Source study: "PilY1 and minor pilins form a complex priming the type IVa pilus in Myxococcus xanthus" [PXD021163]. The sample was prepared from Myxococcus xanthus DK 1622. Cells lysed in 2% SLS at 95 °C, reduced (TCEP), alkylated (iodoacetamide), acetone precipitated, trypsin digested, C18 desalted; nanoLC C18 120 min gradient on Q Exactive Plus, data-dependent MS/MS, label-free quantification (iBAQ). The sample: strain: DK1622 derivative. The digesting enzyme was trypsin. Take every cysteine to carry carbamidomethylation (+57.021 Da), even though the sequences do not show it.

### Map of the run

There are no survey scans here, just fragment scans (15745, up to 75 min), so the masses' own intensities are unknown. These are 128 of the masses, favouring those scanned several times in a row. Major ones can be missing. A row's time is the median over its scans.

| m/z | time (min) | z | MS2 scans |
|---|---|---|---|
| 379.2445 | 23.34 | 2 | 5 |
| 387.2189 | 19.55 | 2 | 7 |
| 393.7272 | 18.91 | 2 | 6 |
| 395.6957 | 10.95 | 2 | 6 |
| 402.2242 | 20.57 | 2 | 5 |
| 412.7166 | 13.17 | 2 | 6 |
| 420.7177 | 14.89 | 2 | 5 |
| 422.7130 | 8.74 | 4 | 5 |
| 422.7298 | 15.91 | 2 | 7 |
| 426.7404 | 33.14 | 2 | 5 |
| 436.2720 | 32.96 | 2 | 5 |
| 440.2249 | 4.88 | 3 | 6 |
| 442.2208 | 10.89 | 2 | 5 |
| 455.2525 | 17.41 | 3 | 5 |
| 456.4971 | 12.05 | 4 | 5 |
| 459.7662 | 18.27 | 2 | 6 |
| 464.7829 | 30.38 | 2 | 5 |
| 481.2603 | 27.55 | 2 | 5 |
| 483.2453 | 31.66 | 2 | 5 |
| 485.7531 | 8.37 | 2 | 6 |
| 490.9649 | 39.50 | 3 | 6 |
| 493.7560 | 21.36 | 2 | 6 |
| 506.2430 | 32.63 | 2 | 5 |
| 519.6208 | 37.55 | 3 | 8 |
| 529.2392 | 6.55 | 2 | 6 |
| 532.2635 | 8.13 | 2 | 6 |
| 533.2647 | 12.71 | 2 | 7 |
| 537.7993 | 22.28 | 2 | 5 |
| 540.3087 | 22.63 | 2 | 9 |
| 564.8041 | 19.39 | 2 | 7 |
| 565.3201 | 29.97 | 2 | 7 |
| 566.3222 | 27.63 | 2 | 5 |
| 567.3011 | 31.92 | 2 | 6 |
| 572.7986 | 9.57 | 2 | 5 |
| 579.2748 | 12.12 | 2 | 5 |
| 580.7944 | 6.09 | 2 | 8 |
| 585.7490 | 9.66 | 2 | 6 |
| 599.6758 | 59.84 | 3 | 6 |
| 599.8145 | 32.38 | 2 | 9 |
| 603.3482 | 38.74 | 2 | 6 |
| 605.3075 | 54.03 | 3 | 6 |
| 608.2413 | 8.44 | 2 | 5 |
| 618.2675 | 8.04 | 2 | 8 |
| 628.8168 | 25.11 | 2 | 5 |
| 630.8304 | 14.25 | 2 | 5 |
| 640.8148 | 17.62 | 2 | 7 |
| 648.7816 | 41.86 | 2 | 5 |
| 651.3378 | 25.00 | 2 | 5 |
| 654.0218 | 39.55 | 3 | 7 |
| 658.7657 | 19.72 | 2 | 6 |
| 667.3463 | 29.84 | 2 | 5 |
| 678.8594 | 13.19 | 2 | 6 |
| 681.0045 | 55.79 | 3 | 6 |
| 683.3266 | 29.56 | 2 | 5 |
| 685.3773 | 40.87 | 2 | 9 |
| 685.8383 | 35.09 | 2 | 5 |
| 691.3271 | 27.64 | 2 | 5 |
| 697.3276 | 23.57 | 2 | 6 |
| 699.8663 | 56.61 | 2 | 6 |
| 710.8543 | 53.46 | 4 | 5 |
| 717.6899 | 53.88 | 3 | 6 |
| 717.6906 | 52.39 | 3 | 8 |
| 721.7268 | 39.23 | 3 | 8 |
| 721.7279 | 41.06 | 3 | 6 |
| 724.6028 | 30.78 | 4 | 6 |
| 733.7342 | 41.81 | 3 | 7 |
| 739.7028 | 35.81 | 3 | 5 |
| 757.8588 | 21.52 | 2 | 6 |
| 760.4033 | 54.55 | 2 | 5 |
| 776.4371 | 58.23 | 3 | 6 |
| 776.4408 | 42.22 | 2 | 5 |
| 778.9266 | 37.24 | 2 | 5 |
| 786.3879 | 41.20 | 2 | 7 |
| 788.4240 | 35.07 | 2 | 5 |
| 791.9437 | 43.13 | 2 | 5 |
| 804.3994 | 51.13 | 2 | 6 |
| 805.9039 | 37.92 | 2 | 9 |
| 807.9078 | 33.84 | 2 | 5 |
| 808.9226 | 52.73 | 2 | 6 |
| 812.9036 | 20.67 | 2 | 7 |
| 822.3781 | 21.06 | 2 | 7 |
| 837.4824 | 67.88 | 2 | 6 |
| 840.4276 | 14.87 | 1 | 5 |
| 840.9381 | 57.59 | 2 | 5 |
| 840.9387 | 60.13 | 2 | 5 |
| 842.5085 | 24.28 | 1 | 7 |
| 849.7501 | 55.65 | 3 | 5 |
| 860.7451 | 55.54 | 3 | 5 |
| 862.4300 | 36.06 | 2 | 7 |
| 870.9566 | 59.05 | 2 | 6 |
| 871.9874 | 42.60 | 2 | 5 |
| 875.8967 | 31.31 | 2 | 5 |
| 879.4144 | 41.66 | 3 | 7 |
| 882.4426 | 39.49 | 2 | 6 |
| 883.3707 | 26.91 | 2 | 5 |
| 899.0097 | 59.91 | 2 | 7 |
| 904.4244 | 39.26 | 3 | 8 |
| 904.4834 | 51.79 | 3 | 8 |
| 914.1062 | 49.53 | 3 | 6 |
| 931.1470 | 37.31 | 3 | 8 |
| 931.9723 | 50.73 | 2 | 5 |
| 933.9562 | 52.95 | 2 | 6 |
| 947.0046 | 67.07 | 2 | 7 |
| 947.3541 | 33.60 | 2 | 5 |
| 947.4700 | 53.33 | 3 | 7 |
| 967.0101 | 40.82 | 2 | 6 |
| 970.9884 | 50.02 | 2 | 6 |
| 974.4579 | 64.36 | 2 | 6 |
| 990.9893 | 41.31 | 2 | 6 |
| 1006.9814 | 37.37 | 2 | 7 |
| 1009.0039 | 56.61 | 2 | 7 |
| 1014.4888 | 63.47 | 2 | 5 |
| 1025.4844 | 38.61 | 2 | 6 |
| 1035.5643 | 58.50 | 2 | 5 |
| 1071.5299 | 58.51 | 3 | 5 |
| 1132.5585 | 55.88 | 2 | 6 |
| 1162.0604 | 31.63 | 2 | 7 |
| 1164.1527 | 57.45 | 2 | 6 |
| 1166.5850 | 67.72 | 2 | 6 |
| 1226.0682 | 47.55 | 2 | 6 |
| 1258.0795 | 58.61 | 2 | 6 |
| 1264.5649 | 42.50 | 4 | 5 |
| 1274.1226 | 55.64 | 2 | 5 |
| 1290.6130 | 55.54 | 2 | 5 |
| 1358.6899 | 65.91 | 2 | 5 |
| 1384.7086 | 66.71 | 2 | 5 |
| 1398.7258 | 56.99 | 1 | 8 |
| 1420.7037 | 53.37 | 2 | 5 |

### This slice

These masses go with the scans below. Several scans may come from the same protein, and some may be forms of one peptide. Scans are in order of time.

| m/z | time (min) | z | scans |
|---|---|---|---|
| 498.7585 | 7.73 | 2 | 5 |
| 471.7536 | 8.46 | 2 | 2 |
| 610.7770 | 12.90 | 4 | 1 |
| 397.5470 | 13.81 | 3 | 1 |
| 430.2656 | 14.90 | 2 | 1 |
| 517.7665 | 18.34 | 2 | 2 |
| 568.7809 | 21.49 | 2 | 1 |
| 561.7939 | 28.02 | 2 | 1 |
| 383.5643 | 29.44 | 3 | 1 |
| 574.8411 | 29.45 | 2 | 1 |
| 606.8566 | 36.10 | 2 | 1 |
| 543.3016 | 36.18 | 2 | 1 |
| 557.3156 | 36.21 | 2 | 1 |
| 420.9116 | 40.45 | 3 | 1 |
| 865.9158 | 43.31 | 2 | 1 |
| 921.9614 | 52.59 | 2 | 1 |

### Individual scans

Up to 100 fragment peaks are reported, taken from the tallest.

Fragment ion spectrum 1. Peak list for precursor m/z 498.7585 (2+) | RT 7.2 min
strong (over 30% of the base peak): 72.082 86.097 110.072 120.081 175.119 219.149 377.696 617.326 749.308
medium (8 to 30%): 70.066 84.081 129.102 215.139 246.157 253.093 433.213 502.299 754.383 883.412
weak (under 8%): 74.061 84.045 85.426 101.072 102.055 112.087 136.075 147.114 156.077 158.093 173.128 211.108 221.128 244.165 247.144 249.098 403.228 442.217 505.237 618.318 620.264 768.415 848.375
What each peak is: 175.12 -> y1+ +R, 403.23 -> y3+ +VE, 502.30 -> y4+ +V, 617.33 -> y5+ +D, 754.38 -> y6+ +H, 377.70 -> y6++, 442.22 -> y7++ +E, 158.09 -> y1-NH3+, 433.21 -> y7-H2O++, 215.14 -> a2+, 253.09 -> int. HD, 72.08 -> V immonium, 84.05 -> E-H2O immonium, 86.10 -> L/I immonium, 102.06 -> E immonium, 110.07 -> H immonium, 112.09 -> R-NH3 immonium
Call: LEHDVVER
Confidence: 99%
Protein: Outer membrane efflux protein (MXAN_7436, Q1CVN2)

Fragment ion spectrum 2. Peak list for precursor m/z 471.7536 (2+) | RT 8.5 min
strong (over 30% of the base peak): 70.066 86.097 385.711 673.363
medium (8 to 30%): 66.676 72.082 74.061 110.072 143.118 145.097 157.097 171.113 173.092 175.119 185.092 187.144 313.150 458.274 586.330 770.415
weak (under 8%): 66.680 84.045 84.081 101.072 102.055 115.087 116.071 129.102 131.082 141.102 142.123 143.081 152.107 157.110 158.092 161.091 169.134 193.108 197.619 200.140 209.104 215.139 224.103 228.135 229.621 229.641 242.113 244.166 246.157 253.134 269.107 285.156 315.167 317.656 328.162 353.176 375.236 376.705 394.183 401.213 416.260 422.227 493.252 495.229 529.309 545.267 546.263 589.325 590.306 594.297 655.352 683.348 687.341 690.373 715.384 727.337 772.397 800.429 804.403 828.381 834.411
What each peak is: 175.12 -> y1+ +R, 458.27 -> y4+ +PSV, 529.31 -> y5+ +A, 586.33 -> y6+ +G, 673.36 -> y7+ +S, 770.42 -> y8+ +P, 385.71 -> y8++, 173.09 -> b2+ +TA, 157.11 -> y1-H2O+, 158.09 -> y1-NH3+, 285.16 -> y6-NH3++, 655.35 -> y7-H2O+, 376.71 -> y8-H2O++, 74.06 -> a1+, 145.10 -> a2+, 157.10 -> int. PS-CO, 185.09 -> int. PS, 224.10 -> int. PSG-H2O, 242.11 -> int. PSG, 313.15 -> int. APSG, 70.07 -> P immonium, 72.08 -> V immonium
Call: TAPSGAPSVR
Confidence: 99%
Protein: Lipoprotein (MXAN_5739, Q1D0E7)

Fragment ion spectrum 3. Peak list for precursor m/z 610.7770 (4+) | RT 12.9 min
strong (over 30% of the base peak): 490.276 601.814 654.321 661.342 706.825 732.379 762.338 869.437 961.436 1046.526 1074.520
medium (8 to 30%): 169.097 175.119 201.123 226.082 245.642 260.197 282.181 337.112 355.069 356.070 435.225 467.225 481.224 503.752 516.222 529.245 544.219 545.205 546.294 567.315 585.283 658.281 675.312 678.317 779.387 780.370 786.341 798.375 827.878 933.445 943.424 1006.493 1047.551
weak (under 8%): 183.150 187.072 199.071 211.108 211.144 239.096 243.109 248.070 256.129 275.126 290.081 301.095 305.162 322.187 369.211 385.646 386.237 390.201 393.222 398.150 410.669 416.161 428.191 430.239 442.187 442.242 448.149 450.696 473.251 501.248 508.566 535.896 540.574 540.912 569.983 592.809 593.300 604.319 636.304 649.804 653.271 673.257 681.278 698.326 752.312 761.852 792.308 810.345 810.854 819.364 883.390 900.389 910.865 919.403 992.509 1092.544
What each peak is: 175.12 -> y1+ +R, 322.19 -> y2+ +F, 393.22 -> y3+ +A, 490.28 -> y4+ +P, 245.64 -> y4++, 604.32 -> y5+ +N, 661.34 -> y6+ +G, 732.38 -> y7+ +A, 869.44 -> y8+ +H, 435.23 -> y8++, 1006.49 -> y9+ +H, 503.75 -> y9++, 585.28 -> y10++ +Y, 649.80 -> y11++ +E, 678.32 -> y12++ +G, 706.83 -> y13++ +G, 827.88 -> y15++ +NQ, 211.14 -> b2+ +IP, 282.18 -> b3+ +A, 369.21 -> b4+ +S, 529.25 -> b5+ +C, 658.28 -> b6+ +E, 786.34 -> b7+ +Q, 900.39 -> b8+ +N, 305.16 -> y2-NH3+, 473.25 -> y4-NH3+, 761.85 -> y14-H2O++, 762.34 -> y14-NH3++, 819.36 -> y15-NH3++, 883.39 -> y16-NH3++, 183.15 -> a2+, 501.25 -> a5+, 169.10 -> int. PA, 187.07 -> int. GE, 243.11 -> int. QN, 248.07 -> int. SC, 256.13 -> int. PAS, 275.13 -> int. HH, 290.08 -> int. CE, 416.16 -> int. PASC, 428.19 -> int. QNQG, 448.15 -> int. ASCE, 545.21 -> int. PASCE, 673.26 -> int. PASCEQ
Call: IPASCEQNQGGEYHHAGNPAFR
Confidence: 98%
Protein: Lipoprotein (MXAN_5739, Q1D0E7)

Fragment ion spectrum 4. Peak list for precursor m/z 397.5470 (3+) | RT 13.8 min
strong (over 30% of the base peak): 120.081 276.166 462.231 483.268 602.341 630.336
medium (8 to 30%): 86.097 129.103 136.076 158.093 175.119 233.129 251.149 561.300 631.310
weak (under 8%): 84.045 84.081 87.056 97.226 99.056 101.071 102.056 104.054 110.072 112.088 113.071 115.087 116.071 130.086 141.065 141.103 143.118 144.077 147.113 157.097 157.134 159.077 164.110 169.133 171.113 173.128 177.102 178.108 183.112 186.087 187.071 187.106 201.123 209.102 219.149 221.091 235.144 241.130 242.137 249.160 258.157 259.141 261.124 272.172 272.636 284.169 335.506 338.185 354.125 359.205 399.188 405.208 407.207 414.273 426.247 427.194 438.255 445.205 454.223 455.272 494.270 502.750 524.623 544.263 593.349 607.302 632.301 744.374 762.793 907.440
What each peak is: 175.12 -> y1+ +R, 276.17 -> y2+ +T, 405.21 -> y3+ +E, 462.23 -> y4+ +G, 561.30 -> y5+ +V, 258.16 -> b2+ +RT, 178.11 -> b3++ +P, 426.25 -> b4+ +A, 483.27 -> b5+ +G, 242.14 -> b5++, 630.34 -> b6+ +F, 158.09 -> y1-NH3+, 259.14 -> y2-NH3+, 445.21 -> y4-NH3+, 272.64 -> y5-NH3++, 241.13 -> b2-NH3+, 338.19 -> b3-NH3+, 455.27 -> a5+, 602.34 -> a6+, 129.10 -> int. VG-CO, 157.10 -> int. VG, 159.08 -> int. GE-CO, 187.07 -> int. GE, 84.05 -> E-H2O immonium, 102.06 -> E immonium, 112.09 -> R-NH3 immonium, 120.08 -> F immonium
Call: RTPAGFVGETR
Confidence: 99%
Protein: Lipoprotein (MXAN_5739, Q1D0E7)

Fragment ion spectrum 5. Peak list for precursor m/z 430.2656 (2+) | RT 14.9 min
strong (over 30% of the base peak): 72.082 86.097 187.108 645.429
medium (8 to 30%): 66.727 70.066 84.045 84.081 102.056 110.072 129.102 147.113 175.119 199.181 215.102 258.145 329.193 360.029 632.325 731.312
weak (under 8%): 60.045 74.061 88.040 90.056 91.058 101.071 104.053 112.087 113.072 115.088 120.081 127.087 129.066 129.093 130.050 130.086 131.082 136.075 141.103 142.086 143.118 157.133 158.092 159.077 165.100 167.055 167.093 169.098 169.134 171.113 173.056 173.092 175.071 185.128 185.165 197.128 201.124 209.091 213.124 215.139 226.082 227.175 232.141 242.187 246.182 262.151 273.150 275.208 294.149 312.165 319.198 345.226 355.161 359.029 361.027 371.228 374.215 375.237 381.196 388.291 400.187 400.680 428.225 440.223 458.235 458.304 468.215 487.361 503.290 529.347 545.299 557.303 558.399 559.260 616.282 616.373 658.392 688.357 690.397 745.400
What each peak is: 147.11 -> y1+ +K, 275.21 -> y2+ +K, 388.29 -> y3+ +L, 487.36 -> y4+ +V, 558.40 -> y5+ +A, 645.43 -> y6+ +S, 215.10 -> b2+ +DV, 129.10 -> y1-H2O+, 130.09 -> y1-NH3+, 355.16 -> b4-H2O+, 88.04 -> a1+, 187.11 -> a2+, 131.08 -> int. SA-CO, 143.12 -> int. AV-CO, 159.08 -> int. SA, 171.11 -> int. AV, 242.19 -> int. LK, 258.15 -> int. VSA, 371.23 -> int. SAVL, 60.05 -> S immonium, 72.08 -> V immonium, 84.08 -> K-NH3 immonium, 86.10 -> L/I immonium
Call: DVSAVLKK
Confidence: 99%
Protein: DofB protein (dofB, Q1D4M7)
Likely interfering peptide: GRVDMGDVEPGR (3+), giving 175.12 -> y1+, 232.14 -> y2+, 329.19 -> y3+, 428.23 -> b4+, 458.24 -> y4+, 557.30 -> y5+, 731.31 -> b7+

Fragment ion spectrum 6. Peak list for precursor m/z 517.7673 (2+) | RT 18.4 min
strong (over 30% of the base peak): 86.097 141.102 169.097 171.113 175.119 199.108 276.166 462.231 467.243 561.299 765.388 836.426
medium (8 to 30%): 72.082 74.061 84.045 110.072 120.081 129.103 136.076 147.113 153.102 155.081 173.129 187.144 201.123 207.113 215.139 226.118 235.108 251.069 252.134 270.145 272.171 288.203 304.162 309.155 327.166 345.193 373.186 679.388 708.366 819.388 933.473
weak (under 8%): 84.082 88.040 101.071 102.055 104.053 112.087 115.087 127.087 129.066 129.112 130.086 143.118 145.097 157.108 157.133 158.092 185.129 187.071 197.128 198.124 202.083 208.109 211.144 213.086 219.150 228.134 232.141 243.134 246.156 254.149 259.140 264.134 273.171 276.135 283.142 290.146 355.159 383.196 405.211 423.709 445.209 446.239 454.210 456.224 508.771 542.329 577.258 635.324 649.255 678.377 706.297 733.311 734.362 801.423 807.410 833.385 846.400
Compared with scan 4, the neutral mass is about 156.10 Da lighter. Recurring here: that scan's y1+, y2+, y3+, y4+ and y5+. Shifted by that mass: that scan's b4+ to 270.15 (b3+ here), b5+ to 327.17 (b4+ here).
What each peak is: 175.12 -> y1+ +R, 276.17 -> y2+ +T, 405.21 -> y3+ +E, 462.23 -> y4+ +G, 561.30 -> y5+ +V, 708.37 -> y6+ +F, 765.39 -> y7+ +G, 383.20 -> y7++, 836.43 -> y8+ +A, 933.47 -> y9+ +P, 467.24 -> y9++, 199.11 -> b2+ +TP, 270.15 -> b3+ +A, 327.17 -> b4+ +G, 157.11 -> y1-H2O+, 158.09 -> y1-NH3+, 259.14 -> y2-NH3+, 445.21 -> y4-NH3+, 252.13 -> b3-H2O+, 309.16 -> b4-H2O+, 456.22 -> b5-H2O+, 74.06 -> a1+, 171.11 -> a2+, 101.07 -> int. AG-CO, 129.07 -> int. AG, 141.10 -> int. PA-CO, 169.10 -> int. PA, 187.07 -> int. GE, 226.12 -> int. PAG, 276.14 -> int. AGF, 373.19 -> int. PAGF, 72.08 -> V immonium, 84.05 -> E-H2O immonium, 102.06 -> E immonium, 112.09 -> R-NH3 immonium, 120.08 -> F immonium, 129.11 -> R immonium
Call: TPAGFVGETR
Confidence: 99%
Protein: Lipoprotein (MXAN_5739, Q1D0E7)

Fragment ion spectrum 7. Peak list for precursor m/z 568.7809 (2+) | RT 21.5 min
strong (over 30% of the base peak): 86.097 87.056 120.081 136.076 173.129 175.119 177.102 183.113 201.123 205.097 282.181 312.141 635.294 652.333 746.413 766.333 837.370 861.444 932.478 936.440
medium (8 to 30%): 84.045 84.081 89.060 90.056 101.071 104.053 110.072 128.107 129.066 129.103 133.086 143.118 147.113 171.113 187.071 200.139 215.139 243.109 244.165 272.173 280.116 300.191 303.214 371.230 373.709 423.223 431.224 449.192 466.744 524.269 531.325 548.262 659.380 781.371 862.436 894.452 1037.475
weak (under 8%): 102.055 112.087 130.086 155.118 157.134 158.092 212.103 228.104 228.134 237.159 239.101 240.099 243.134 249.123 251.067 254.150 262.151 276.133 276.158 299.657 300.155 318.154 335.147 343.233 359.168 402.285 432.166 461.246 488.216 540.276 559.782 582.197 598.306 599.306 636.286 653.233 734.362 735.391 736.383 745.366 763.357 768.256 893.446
What each peak is: 175.12 -> y1+ +R, 335.15 -> y2+ +C, 449.19 -> y3+ +N, 548.26 -> y4+ +V, 635.29 -> y5+ +S, 318.15 -> y5++, 766.33 -> y6+ +M, 837.37 -> y7+ +A, 936.44 -> y8+ +V, 201.12 -> b2+ +VT, 300.19 -> b3+ +V, 371.23 -> b4+ +A, 158.09 -> y1-NH3+, 432.17 -> y3-NH3+, 183.11 -> b2-H2O+, 282.18 -> b3-H2O+, 173.13 -> a2+, 343.23 -> a4+, 87.06 -> N immonium, 104.05 -> M immonium, 112.09 -> R-NH3 immonium
Call: VTVAMSVNCR
Confidence: 99%
Protein: Lipoprotein (MXAN_5508, Q1D122)

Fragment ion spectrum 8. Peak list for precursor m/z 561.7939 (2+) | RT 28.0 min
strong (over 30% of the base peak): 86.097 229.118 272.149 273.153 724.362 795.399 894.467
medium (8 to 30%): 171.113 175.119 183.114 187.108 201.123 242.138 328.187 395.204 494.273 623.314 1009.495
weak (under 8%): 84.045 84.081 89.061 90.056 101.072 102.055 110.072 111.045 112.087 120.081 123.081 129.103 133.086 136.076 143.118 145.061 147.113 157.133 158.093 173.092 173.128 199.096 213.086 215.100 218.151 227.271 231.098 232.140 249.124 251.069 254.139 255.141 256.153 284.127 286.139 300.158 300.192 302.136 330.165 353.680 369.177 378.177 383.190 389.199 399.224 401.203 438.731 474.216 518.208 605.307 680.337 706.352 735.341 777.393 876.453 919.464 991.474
What each peak is: 175.12 -> y1+ +R, 232.14 -> y2+ +G, 395.20 -> y3+ +Y, 494.27 -> y4+ +V, 623.31 -> y5+ +E, 724.36 -> y6+ +T, 795.40 -> y7+ +A, 894.47 -> y8+ +V, 1009.50 -> y9+ +D, 229.12 -> b2+ +ID, 328.19 -> b3+ +V, 399.22 -> b4+ +A, 158.09 -> y1-NH3+, 378.18 -> y3-NH3+, 605.31 -> y5-H2O+, 706.35 -> y6-H2O+, 353.68 -> y6-H2O++, 777.39 -> y7-H2O+, 389.20 -> y7-H2O++, 876.45 -> y8-H2O+, 438.73 -> y8-H2O++, 201.12 -> a2+, 300.19 -> a3+, 143.12 -> int. VA-CO, 171.11 -> int. VA, 173.09 -> int. AT, 213.09 -> int. TE-H2O, 231.10 -> int. TE, 286.14 -> int. DVA, 302.14 -> int. ATE, 330.17 -> int. TEV, 401.20 -> int. VATE, 84.05 -> E-H2O immonium, 86.10 -> L/I immonium, 102.06 -> E immonium, 112.09 -> R-NH3 immonium, 136.08 -> Y immonium
Call: IDVATEVYGR
Confidence: 99%
Protein: DNA-binding protein (MXAN_0228, Q1DFR3)

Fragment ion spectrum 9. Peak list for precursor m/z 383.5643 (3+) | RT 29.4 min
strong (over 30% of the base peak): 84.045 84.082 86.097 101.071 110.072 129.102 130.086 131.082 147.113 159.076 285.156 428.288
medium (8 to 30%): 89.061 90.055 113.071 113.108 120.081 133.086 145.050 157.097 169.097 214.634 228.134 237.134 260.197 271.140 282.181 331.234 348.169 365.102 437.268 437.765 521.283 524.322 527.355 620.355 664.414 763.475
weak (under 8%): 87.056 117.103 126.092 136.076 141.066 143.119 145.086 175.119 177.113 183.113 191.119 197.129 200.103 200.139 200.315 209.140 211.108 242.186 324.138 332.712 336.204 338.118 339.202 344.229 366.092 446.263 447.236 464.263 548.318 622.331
What each peak is: 147.11 -> y1+ +K, 260.20 -> y2+ +L, 331.23 -> y3+ +A, 428.29 -> y4+ +P, 527.36 -> y5+ +V, 664.41 -> y6+ +H, 332.71 -> y6++, 524.32 -> y10++, 159.08 -> b2+ +TG, 622.33 -> b6+, 129.10 -> y1-H2O+, 130.09 -> y1-NH3+, 242.19 -> y2-H2O+, 437.77 -> y8-NH3++, 141.07 -> b2-H2O+, 131.08 -> a2+, 157.10 -> int. GV, 169.10 -> int. PA, 197.13 -> int. VP, 200.14 -> int. VQ-CO, 209.14 -> int. VH-CO, 228.13 -> int. VQ, 237.13 -> int. VH, 282.18 -> int. PAL, 285.16 -> int. GVQ, 336.20 -> int. VHV, 464.26 -> int. VQVH, 84.05 -> Q-NH3 immonium, 84.08 -> K-NH3 immonium, 86.10 -> L/I immonium, 101.07 -> Q immonium, 110.07 -> H immonium
Call: TGVQVHVPALK
Confidence: 99%
Protein: Lipoprotein (MXAN_5508, Q1D122)

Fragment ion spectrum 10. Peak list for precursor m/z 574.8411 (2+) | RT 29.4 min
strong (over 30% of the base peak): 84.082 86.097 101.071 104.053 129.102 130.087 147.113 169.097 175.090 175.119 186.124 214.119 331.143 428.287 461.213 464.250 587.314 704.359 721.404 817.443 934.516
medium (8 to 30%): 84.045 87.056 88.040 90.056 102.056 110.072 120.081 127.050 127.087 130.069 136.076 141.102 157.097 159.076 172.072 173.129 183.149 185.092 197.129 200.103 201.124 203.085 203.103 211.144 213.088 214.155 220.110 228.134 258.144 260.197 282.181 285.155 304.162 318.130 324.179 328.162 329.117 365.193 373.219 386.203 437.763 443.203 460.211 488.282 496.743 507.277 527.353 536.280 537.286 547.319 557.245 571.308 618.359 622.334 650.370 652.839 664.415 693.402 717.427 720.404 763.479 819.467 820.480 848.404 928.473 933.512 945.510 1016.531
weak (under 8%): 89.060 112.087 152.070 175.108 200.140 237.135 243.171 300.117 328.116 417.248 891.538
Same neutral mass as scan 9, at another charge and at about the same time. Recurring here: that scan's b2+, b6+, y1+, y2+, y4+, y5+ and y6+.
What each peak is: 147.11 -> y1+ +K, 260.20 -> y2+ +L, 428.29 -> y4+ +PA, 527.35 -> y5+ +V, 664.42 -> y6+ +H, 763.48 -> y7+ +V, 891.54 -> y8+ +Q, 159.08 -> b2+ +TG, 258.14 -> b3+ +V, 386.20 -> b4+ +Q, 622.33 -> b6+ +VH, 721.40 -> b7+ +V, 129.10 -> y1-H2O+, 130.09 -> y1-NH3+, 243.17 -> y2-NH3+, 437.76 -> y8-NH3++, 693.40 -> a7+, 282.18 -> int. PAL, 285.16 -> int. GVQ, 365.19 -> int. QVH, 84.05 -> Q-NH3 immonium, 84.08 -> K-NH3 immonium, 86.10 -> L/I immonium, 101.07 -> Q immonium, 110.07 -> H immonium
Call: TGVQVHVPALK
Confidence: 99%
Protein: Lipoprotein (MXAN_5508, Q1D122)
Likely interfering peptide: NVNVALYPTR (2+), giving 175.12 -> y1+, 214.12 -> b2+, 328.16 -> b3+, 373.22 -> y3+, 536.28 -> y4+, 720.40 -> y6+, 819.47 -> y7+, 933.51 -> y8+

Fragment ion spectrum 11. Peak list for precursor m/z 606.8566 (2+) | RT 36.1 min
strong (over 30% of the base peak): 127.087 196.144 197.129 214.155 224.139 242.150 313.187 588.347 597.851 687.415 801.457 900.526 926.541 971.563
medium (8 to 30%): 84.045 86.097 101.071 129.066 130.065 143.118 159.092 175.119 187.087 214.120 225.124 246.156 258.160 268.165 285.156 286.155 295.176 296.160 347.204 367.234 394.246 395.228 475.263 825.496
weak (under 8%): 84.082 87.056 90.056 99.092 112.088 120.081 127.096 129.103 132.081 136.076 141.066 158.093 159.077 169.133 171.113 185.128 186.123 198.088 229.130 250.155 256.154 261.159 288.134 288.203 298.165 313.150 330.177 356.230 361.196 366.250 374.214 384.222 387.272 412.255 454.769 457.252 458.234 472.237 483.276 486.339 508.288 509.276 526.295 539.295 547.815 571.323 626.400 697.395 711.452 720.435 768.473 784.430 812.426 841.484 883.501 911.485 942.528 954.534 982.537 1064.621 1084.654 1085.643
What each peak is: 175.12 -> y1+ +R, 246.16 -> y2+ +A, 347.20 -> y3+ +T, 475.26 -> y4+ +Q, 588.35 -> y5+ +L, 687.42 -> y6+ +V, 801.46 -> y7+ +N, 900.53 -> y8+ +V, 971.56 -> y9+ +A, 1084.65 -> y10+ +L, 242.15 -> b2+ +QL, 313.19 -> b3+ +A, 412.26 -> b4+ +V, 526.30 -> b5+ +N, 158.09 -> y1-NH3+, 229.13 -> y2-NH3+, 330.18 -> y3-NH3+, 457.25 -> y4-H2O+, 458.23 -> y4-NH3+, 571.32 -> y5-NH3+, 784.43 -> y7-NH3+, 883.50 -> y8-NH3+, 954.53 -> y9-NH3+, 224.14 -> b2-H2O+, 225.12 -> b2-NH3+, 295.18 -> b3-H2O+, 296.16 -> b3-NH3+, 394.25 -> b4-H2O+, 395.23 -> b4-NH3+, 508.29 -> b5-H2O+, 509.28 -> b5-NH3+, 720.44 -> b7-H2O+, 101.07 -> a1+, 214.16 -> a2+, 597.85 -> precursor-H2O++, 143.12 -> int. AV-CO, 171.11 -> int. AV, 185.13 -> int. LA, 186.12 -> int. VN-CO, 214.12 -> int. VN, 285.16 -> int. AVN, 384.22 -> int. AVNV, 84.05 -> Q-NH3 immonium, 86.10 -> L/I immonium, 87.06 -> N immonium, 112.09 -> R-NH3 immonium
Call: QLAVNVLQTAR
Confidence: 99%
Protein: Lipoprotein (MXAN_5508, Q1D122)

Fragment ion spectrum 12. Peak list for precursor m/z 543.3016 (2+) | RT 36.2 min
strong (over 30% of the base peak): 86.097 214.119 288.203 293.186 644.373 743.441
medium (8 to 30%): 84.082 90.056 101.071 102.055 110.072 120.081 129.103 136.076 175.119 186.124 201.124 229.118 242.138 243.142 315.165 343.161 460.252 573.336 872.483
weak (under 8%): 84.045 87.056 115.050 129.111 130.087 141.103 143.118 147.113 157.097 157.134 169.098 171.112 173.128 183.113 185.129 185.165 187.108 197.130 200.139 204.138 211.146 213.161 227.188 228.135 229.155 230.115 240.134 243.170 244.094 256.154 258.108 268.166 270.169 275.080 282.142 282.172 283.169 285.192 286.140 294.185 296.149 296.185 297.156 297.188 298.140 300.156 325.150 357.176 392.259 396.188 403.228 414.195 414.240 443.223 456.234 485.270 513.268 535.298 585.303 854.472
What each peak is: 175.12 -> y1+ +R, 288.20 -> y2+ +I, 403.23 -> y3+ +D, 460.25 -> y4+ +G, 573.34 -> y5+ +I, 644.37 -> y6+ +A, 743.44 -> y7+ +V, 872.48 -> y8+ +E, 115.05 -> b2+ +GG, 214.12 -> b3+ +V, 343.16 -> b4+ +E, 513.27 -> b6+ +VA, 443.22 -> y4-NH3+, 854.47 -> y8-H2O+, 325.15 -> b4-H2O+, 87.06 -> a2+, 186.12 -> a3+, 315.17 -> a4+, 485.27 -> a6+, 129.10 -> int. GV-CO, 143.12 -> int. VA-CO, 157.10 -> int. GV, 157.13 -> int. AI-CO, 171.11 -> int. VA, 185.13 -> int. AI, 201.12 -> int. VE-CO, 229.12 -> int. VE, 282.14 -> int. EVA-H2O, 286.14 -> int. GVE, 300.16 -> int. EVA, 357.18 -> int. AIGD, 84.05 -> E-H2O immonium, 86.10 -> L/I immonium, 102.06 -> E immonium
Call: GGVEVAIGDIR
Confidence: 99%
Protein: Ribosomal protein S1 family protein (MXAN_3559, Q1D6H1)

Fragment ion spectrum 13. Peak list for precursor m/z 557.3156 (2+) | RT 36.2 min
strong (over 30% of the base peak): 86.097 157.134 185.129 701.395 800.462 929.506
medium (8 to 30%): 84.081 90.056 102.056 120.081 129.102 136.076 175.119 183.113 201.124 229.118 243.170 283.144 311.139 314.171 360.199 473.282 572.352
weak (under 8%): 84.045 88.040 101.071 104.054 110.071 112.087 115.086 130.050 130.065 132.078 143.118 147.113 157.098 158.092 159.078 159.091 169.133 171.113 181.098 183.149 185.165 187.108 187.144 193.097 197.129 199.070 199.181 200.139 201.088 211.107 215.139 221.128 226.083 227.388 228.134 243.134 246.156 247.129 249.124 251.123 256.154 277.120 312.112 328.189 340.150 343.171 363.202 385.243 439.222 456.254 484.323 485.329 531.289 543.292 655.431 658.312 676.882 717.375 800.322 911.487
What each peak is: 175.12 -> y1+ +R, 246.16 -> y2+ +A, 360.20 -> y3+ +N, 473.28 -> y4+ +L, 572.35 -> y5+ +V, 701.40 -> y6+ +E, 800.46 -> y7+ +V, 929.51 -> y8+ +E, 185.13 -> b2+ +AL, 314.17 -> b3+ +E, 158.09 -> y1-NH3+, 343.17 -> y3-NH3+, 456.25 -> y4-NH3+, 911.49 -> y8-H2O+, 157.13 -> a2+, 200.14 -> int. LN-CO, 201.12 -> int. EV-CO, 211.11 -> int. EV-H2O, 215.14 -> int. LE-CO, 228.13 -> int. LN, 229.12 -> int. EV, 243.13 -> int. LE, 328.19 -> int. VEV, 84.05 -> E-H2O immonium, 86.10 -> L/I immonium, 102.06 -> E immonium, 112.09 -> R-NH3 immonium
Call: ALEVEVLNAR
Confidence: 99%
Protein: Outer membrane efflux protein (MXAN_7436, Q1CVN2)

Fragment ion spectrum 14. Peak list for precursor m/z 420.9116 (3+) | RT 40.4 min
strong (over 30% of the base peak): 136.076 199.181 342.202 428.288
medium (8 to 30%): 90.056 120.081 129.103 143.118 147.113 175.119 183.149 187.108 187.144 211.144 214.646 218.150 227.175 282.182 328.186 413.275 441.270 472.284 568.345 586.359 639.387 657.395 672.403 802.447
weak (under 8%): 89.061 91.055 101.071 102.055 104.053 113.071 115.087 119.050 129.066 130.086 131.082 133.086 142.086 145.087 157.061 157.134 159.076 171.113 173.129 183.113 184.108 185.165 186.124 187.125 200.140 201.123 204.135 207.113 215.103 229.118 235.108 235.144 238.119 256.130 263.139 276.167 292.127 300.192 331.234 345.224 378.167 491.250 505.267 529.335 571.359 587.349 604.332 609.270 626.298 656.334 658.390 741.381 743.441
What each peak is: 147.11 -> y1+ +K, 218.15 -> y2+ +A, 331.23 -> y3+ +L, 428.29 -> y4+ +P, 214.65 -> y4++, 529.34 -> y5+ +T, 586.36 -> y6+ +G, 657.40 -> y7+ +A, 227.18 -> b2+ +II, 342.20 -> b3+ +D, 441.27 -> b4+ +V, 604.33 -> b5+ +Y, 129.10 -> y1-H2O+, 130.09 -> y1-NH3+, 200.14 -> y2-H2O+, 201.12 -> y2-NH3+, 568.35 -> y6-H2O+, 639.39 -> y7-H2O+, 802.45 -> y8-H2O+, 199.18 -> a2+, 413.28 -> a4+, 101.07 -> int. AG-CO, 129.07 -> int. AG, 131.08 -> int. GT-CO, 159.08 -> int. GT, 183.15 -> int. PL-CO, 187.11 -> int. DV-CO, 207.11 -> int. YA-CO, 211.14 -> int. PL, 215.10 -> int. DV, 229.12 -> int. ID, 235.11 -> int. YA, 235.14 -> int. VY-CO, 238.12 -> int. GTP-H2O, 256.13 -> int. GTP, 263.14 -> int. VY, 282.18 -> int. PLA, 292.13 -> int. YAG, 328.19 -> int. IDV, 378.17 -> int. DVY, 491.25 -> int. IDVY, 136.08 -> Y immonium
Call: IIDVYAGTPLAK
Confidence: 90%
Protein: Lipoprotein (MXAN_7039, Q1CWS1)

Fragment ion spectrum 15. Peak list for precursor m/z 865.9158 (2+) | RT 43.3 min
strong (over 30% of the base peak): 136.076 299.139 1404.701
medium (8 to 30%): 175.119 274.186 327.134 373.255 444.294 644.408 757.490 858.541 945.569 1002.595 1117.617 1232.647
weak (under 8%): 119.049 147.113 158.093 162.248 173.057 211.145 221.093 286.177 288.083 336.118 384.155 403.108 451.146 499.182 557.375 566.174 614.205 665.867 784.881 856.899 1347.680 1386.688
What each peak is: 175.12 -> y1+ +R, 274.19 -> y2+ +V, 373.26 -> y3+ +V, 444.29 -> y4+ +A, 557.38 -> y5+ +L, 644.41 -> y6+ +S, 757.49 -> y7+ +L, 858.54 -> y8+ +T, 945.57 -> y9+ +S, 1002.60 -> y10+ +G, 1117.62 -> y11+ +D, 1232.65 -> y12+ +D, 1347.68 -> y13+ +D, 1404.70 -> y14+ +G, 327.13 -> b2+ +YY, 384.16 -> b3+ +G, 499.18 -> b4+ +D, 614.21 -> b5+ +D, 158.09 -> y1-NH3+, 1386.69 -> y14-H2O+, 299.14 -> a2+, 173.06 -> int. GD, 221.09 -> int. YG, 288.08 -> int. GDD, 336.12 -> int. YGD, 403.11 -> int. GDDD, 451.15 -> int. YGDD, 136.08 -> Y immonium
Call: YYGDDDGSTLSLAVVR
Confidence: 99%
Protein: Lipoprotein (MXAN_5739, Q1D0E7)

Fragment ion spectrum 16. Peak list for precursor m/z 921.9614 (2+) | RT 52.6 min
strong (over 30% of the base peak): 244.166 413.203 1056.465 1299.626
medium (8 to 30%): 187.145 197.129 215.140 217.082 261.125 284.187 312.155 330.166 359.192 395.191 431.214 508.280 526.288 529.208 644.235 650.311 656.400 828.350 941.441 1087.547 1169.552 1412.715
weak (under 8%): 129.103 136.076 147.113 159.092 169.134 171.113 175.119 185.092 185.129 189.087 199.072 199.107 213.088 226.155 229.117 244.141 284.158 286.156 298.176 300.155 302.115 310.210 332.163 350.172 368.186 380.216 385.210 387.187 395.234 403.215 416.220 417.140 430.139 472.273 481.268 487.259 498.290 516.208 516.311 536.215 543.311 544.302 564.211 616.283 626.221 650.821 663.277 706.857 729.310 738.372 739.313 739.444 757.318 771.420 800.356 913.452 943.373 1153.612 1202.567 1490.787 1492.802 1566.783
What each peak is: 147.11 -> y1+ +K, 244.17 -> y2+ +P, 359.19 -> y3+ +D, 472.27 -> y4+ +I, 543.31 -> y5+ +A, 656.40 -> y6+ +L, 771.42 -> y7+ +D, 1087.55 -> y10+ +GCV, 1202.57 -> y11+ +D, 1299.63 -> y12+ +P, 650.31 -> y12++, 1412.72 -> y13+ +L, 706.86 -> y13++, 217.08 -> b2+ +DT, 330.17 -> b3+ +L, 431.21 -> b4+ +T, 544.30 -> b5+ +L, 129.10 -> y1-H2O+, 226.16 -> y2-H2O+, 199.07 -> b2-H2O+, 312.16 -> b3-H2O+, 413.20 -> b4-H2O+, 526.29 -> b5-H2O+, 738.37 -> b7-H2O+, 189.09 -> a2+, 913.45 -> precursor-NH3++, 185.09 -> int. PD-CO, 185.13 -> int. LA, 187.15 -> int. TL-CO, 197.13 -> int. TL-H2O, 213.09 -> int. PD, 215.14 -> int. TL, 229.12 -> int. DL, 300.16 -> int. DLA, 430.14 -> int. PDGC, 529.21 -> int. PDGCV, 644.24 -> int. PDGCVD
Call: DTLTLPDGCVDLAIDPK
Confidence: 99%
Protein: Lipoprotein (MXAN_5508, Q1D122)

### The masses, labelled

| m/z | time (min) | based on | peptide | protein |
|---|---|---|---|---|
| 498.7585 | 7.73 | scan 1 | LEHDVVER | Outer membrane efflux protein (Q1CVN2) |
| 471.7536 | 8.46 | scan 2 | TAPSGAPSVR | Lipoprotein (Q1D0E7) |
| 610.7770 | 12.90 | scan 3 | IPASCEQNQGGEYHHAGNPAFR | Lipoprotein (Q1D0E7) |
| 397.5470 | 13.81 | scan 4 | RTPAGFVGETR | Lipoprotein (Q1D0E7) |
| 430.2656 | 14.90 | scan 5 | DVSAVLKK | dofB |
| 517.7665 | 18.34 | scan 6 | TPAGFVGETR | Lipoprotein (Q1D0E7) |
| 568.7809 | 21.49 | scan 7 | VTVAMSVNCR | Lipoprotein (Q1D122) |
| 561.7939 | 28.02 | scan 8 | IDVATEVYGR | DNA-binding protein (Q1DFR3) |
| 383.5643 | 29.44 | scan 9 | TGVQVHVPALK | Lipoprotein (Q1D122) |
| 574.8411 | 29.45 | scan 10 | TGVQVHVPALK | Lipoprotein (Q1D122) |
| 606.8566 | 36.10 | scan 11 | QLAVNVLQTAR | Lipoprotein (Q1D122) |
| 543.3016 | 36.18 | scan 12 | GGVEVAIGDIR | Ribosomal protein S1 family protein (Q1D6H1) |
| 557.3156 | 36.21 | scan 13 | ALEVEVLNAR | Outer membrane efflux protein (Q1CVN2) |
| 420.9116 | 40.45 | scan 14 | IIDVYAGTPLAK | Lipoprotein (Q1CWS1) |
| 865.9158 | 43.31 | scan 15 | YYGDDDGSTLSLAVVR | Lipoprotein (Q1D0E7) |
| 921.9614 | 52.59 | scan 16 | DTLTLPDGCVDLAIDPK | Lipoprotein (Q1D122) |

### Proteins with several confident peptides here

- Scans 1 and 13: 2 peptides of Outer membrane efflux protein (MXAN_7436, Q1CVN2). These scans cover residues 218-227 and 379-386 of its 446 residues.
- Scans 2, 3, 4, 6 and 15: 5 peptides of Lipoprotein (MXAN_5739, Q1D0E7). These scans cover residues 47-84, 105-115 and 158-167 of its 187 residues.
- Scans 7, 9, 10, 11 and 16: 4 peptides of Lipoprotein (MXAN_5508, Q1D122). These scans cover residues 100-126, 152-162 and 164-174 of its 178 residues.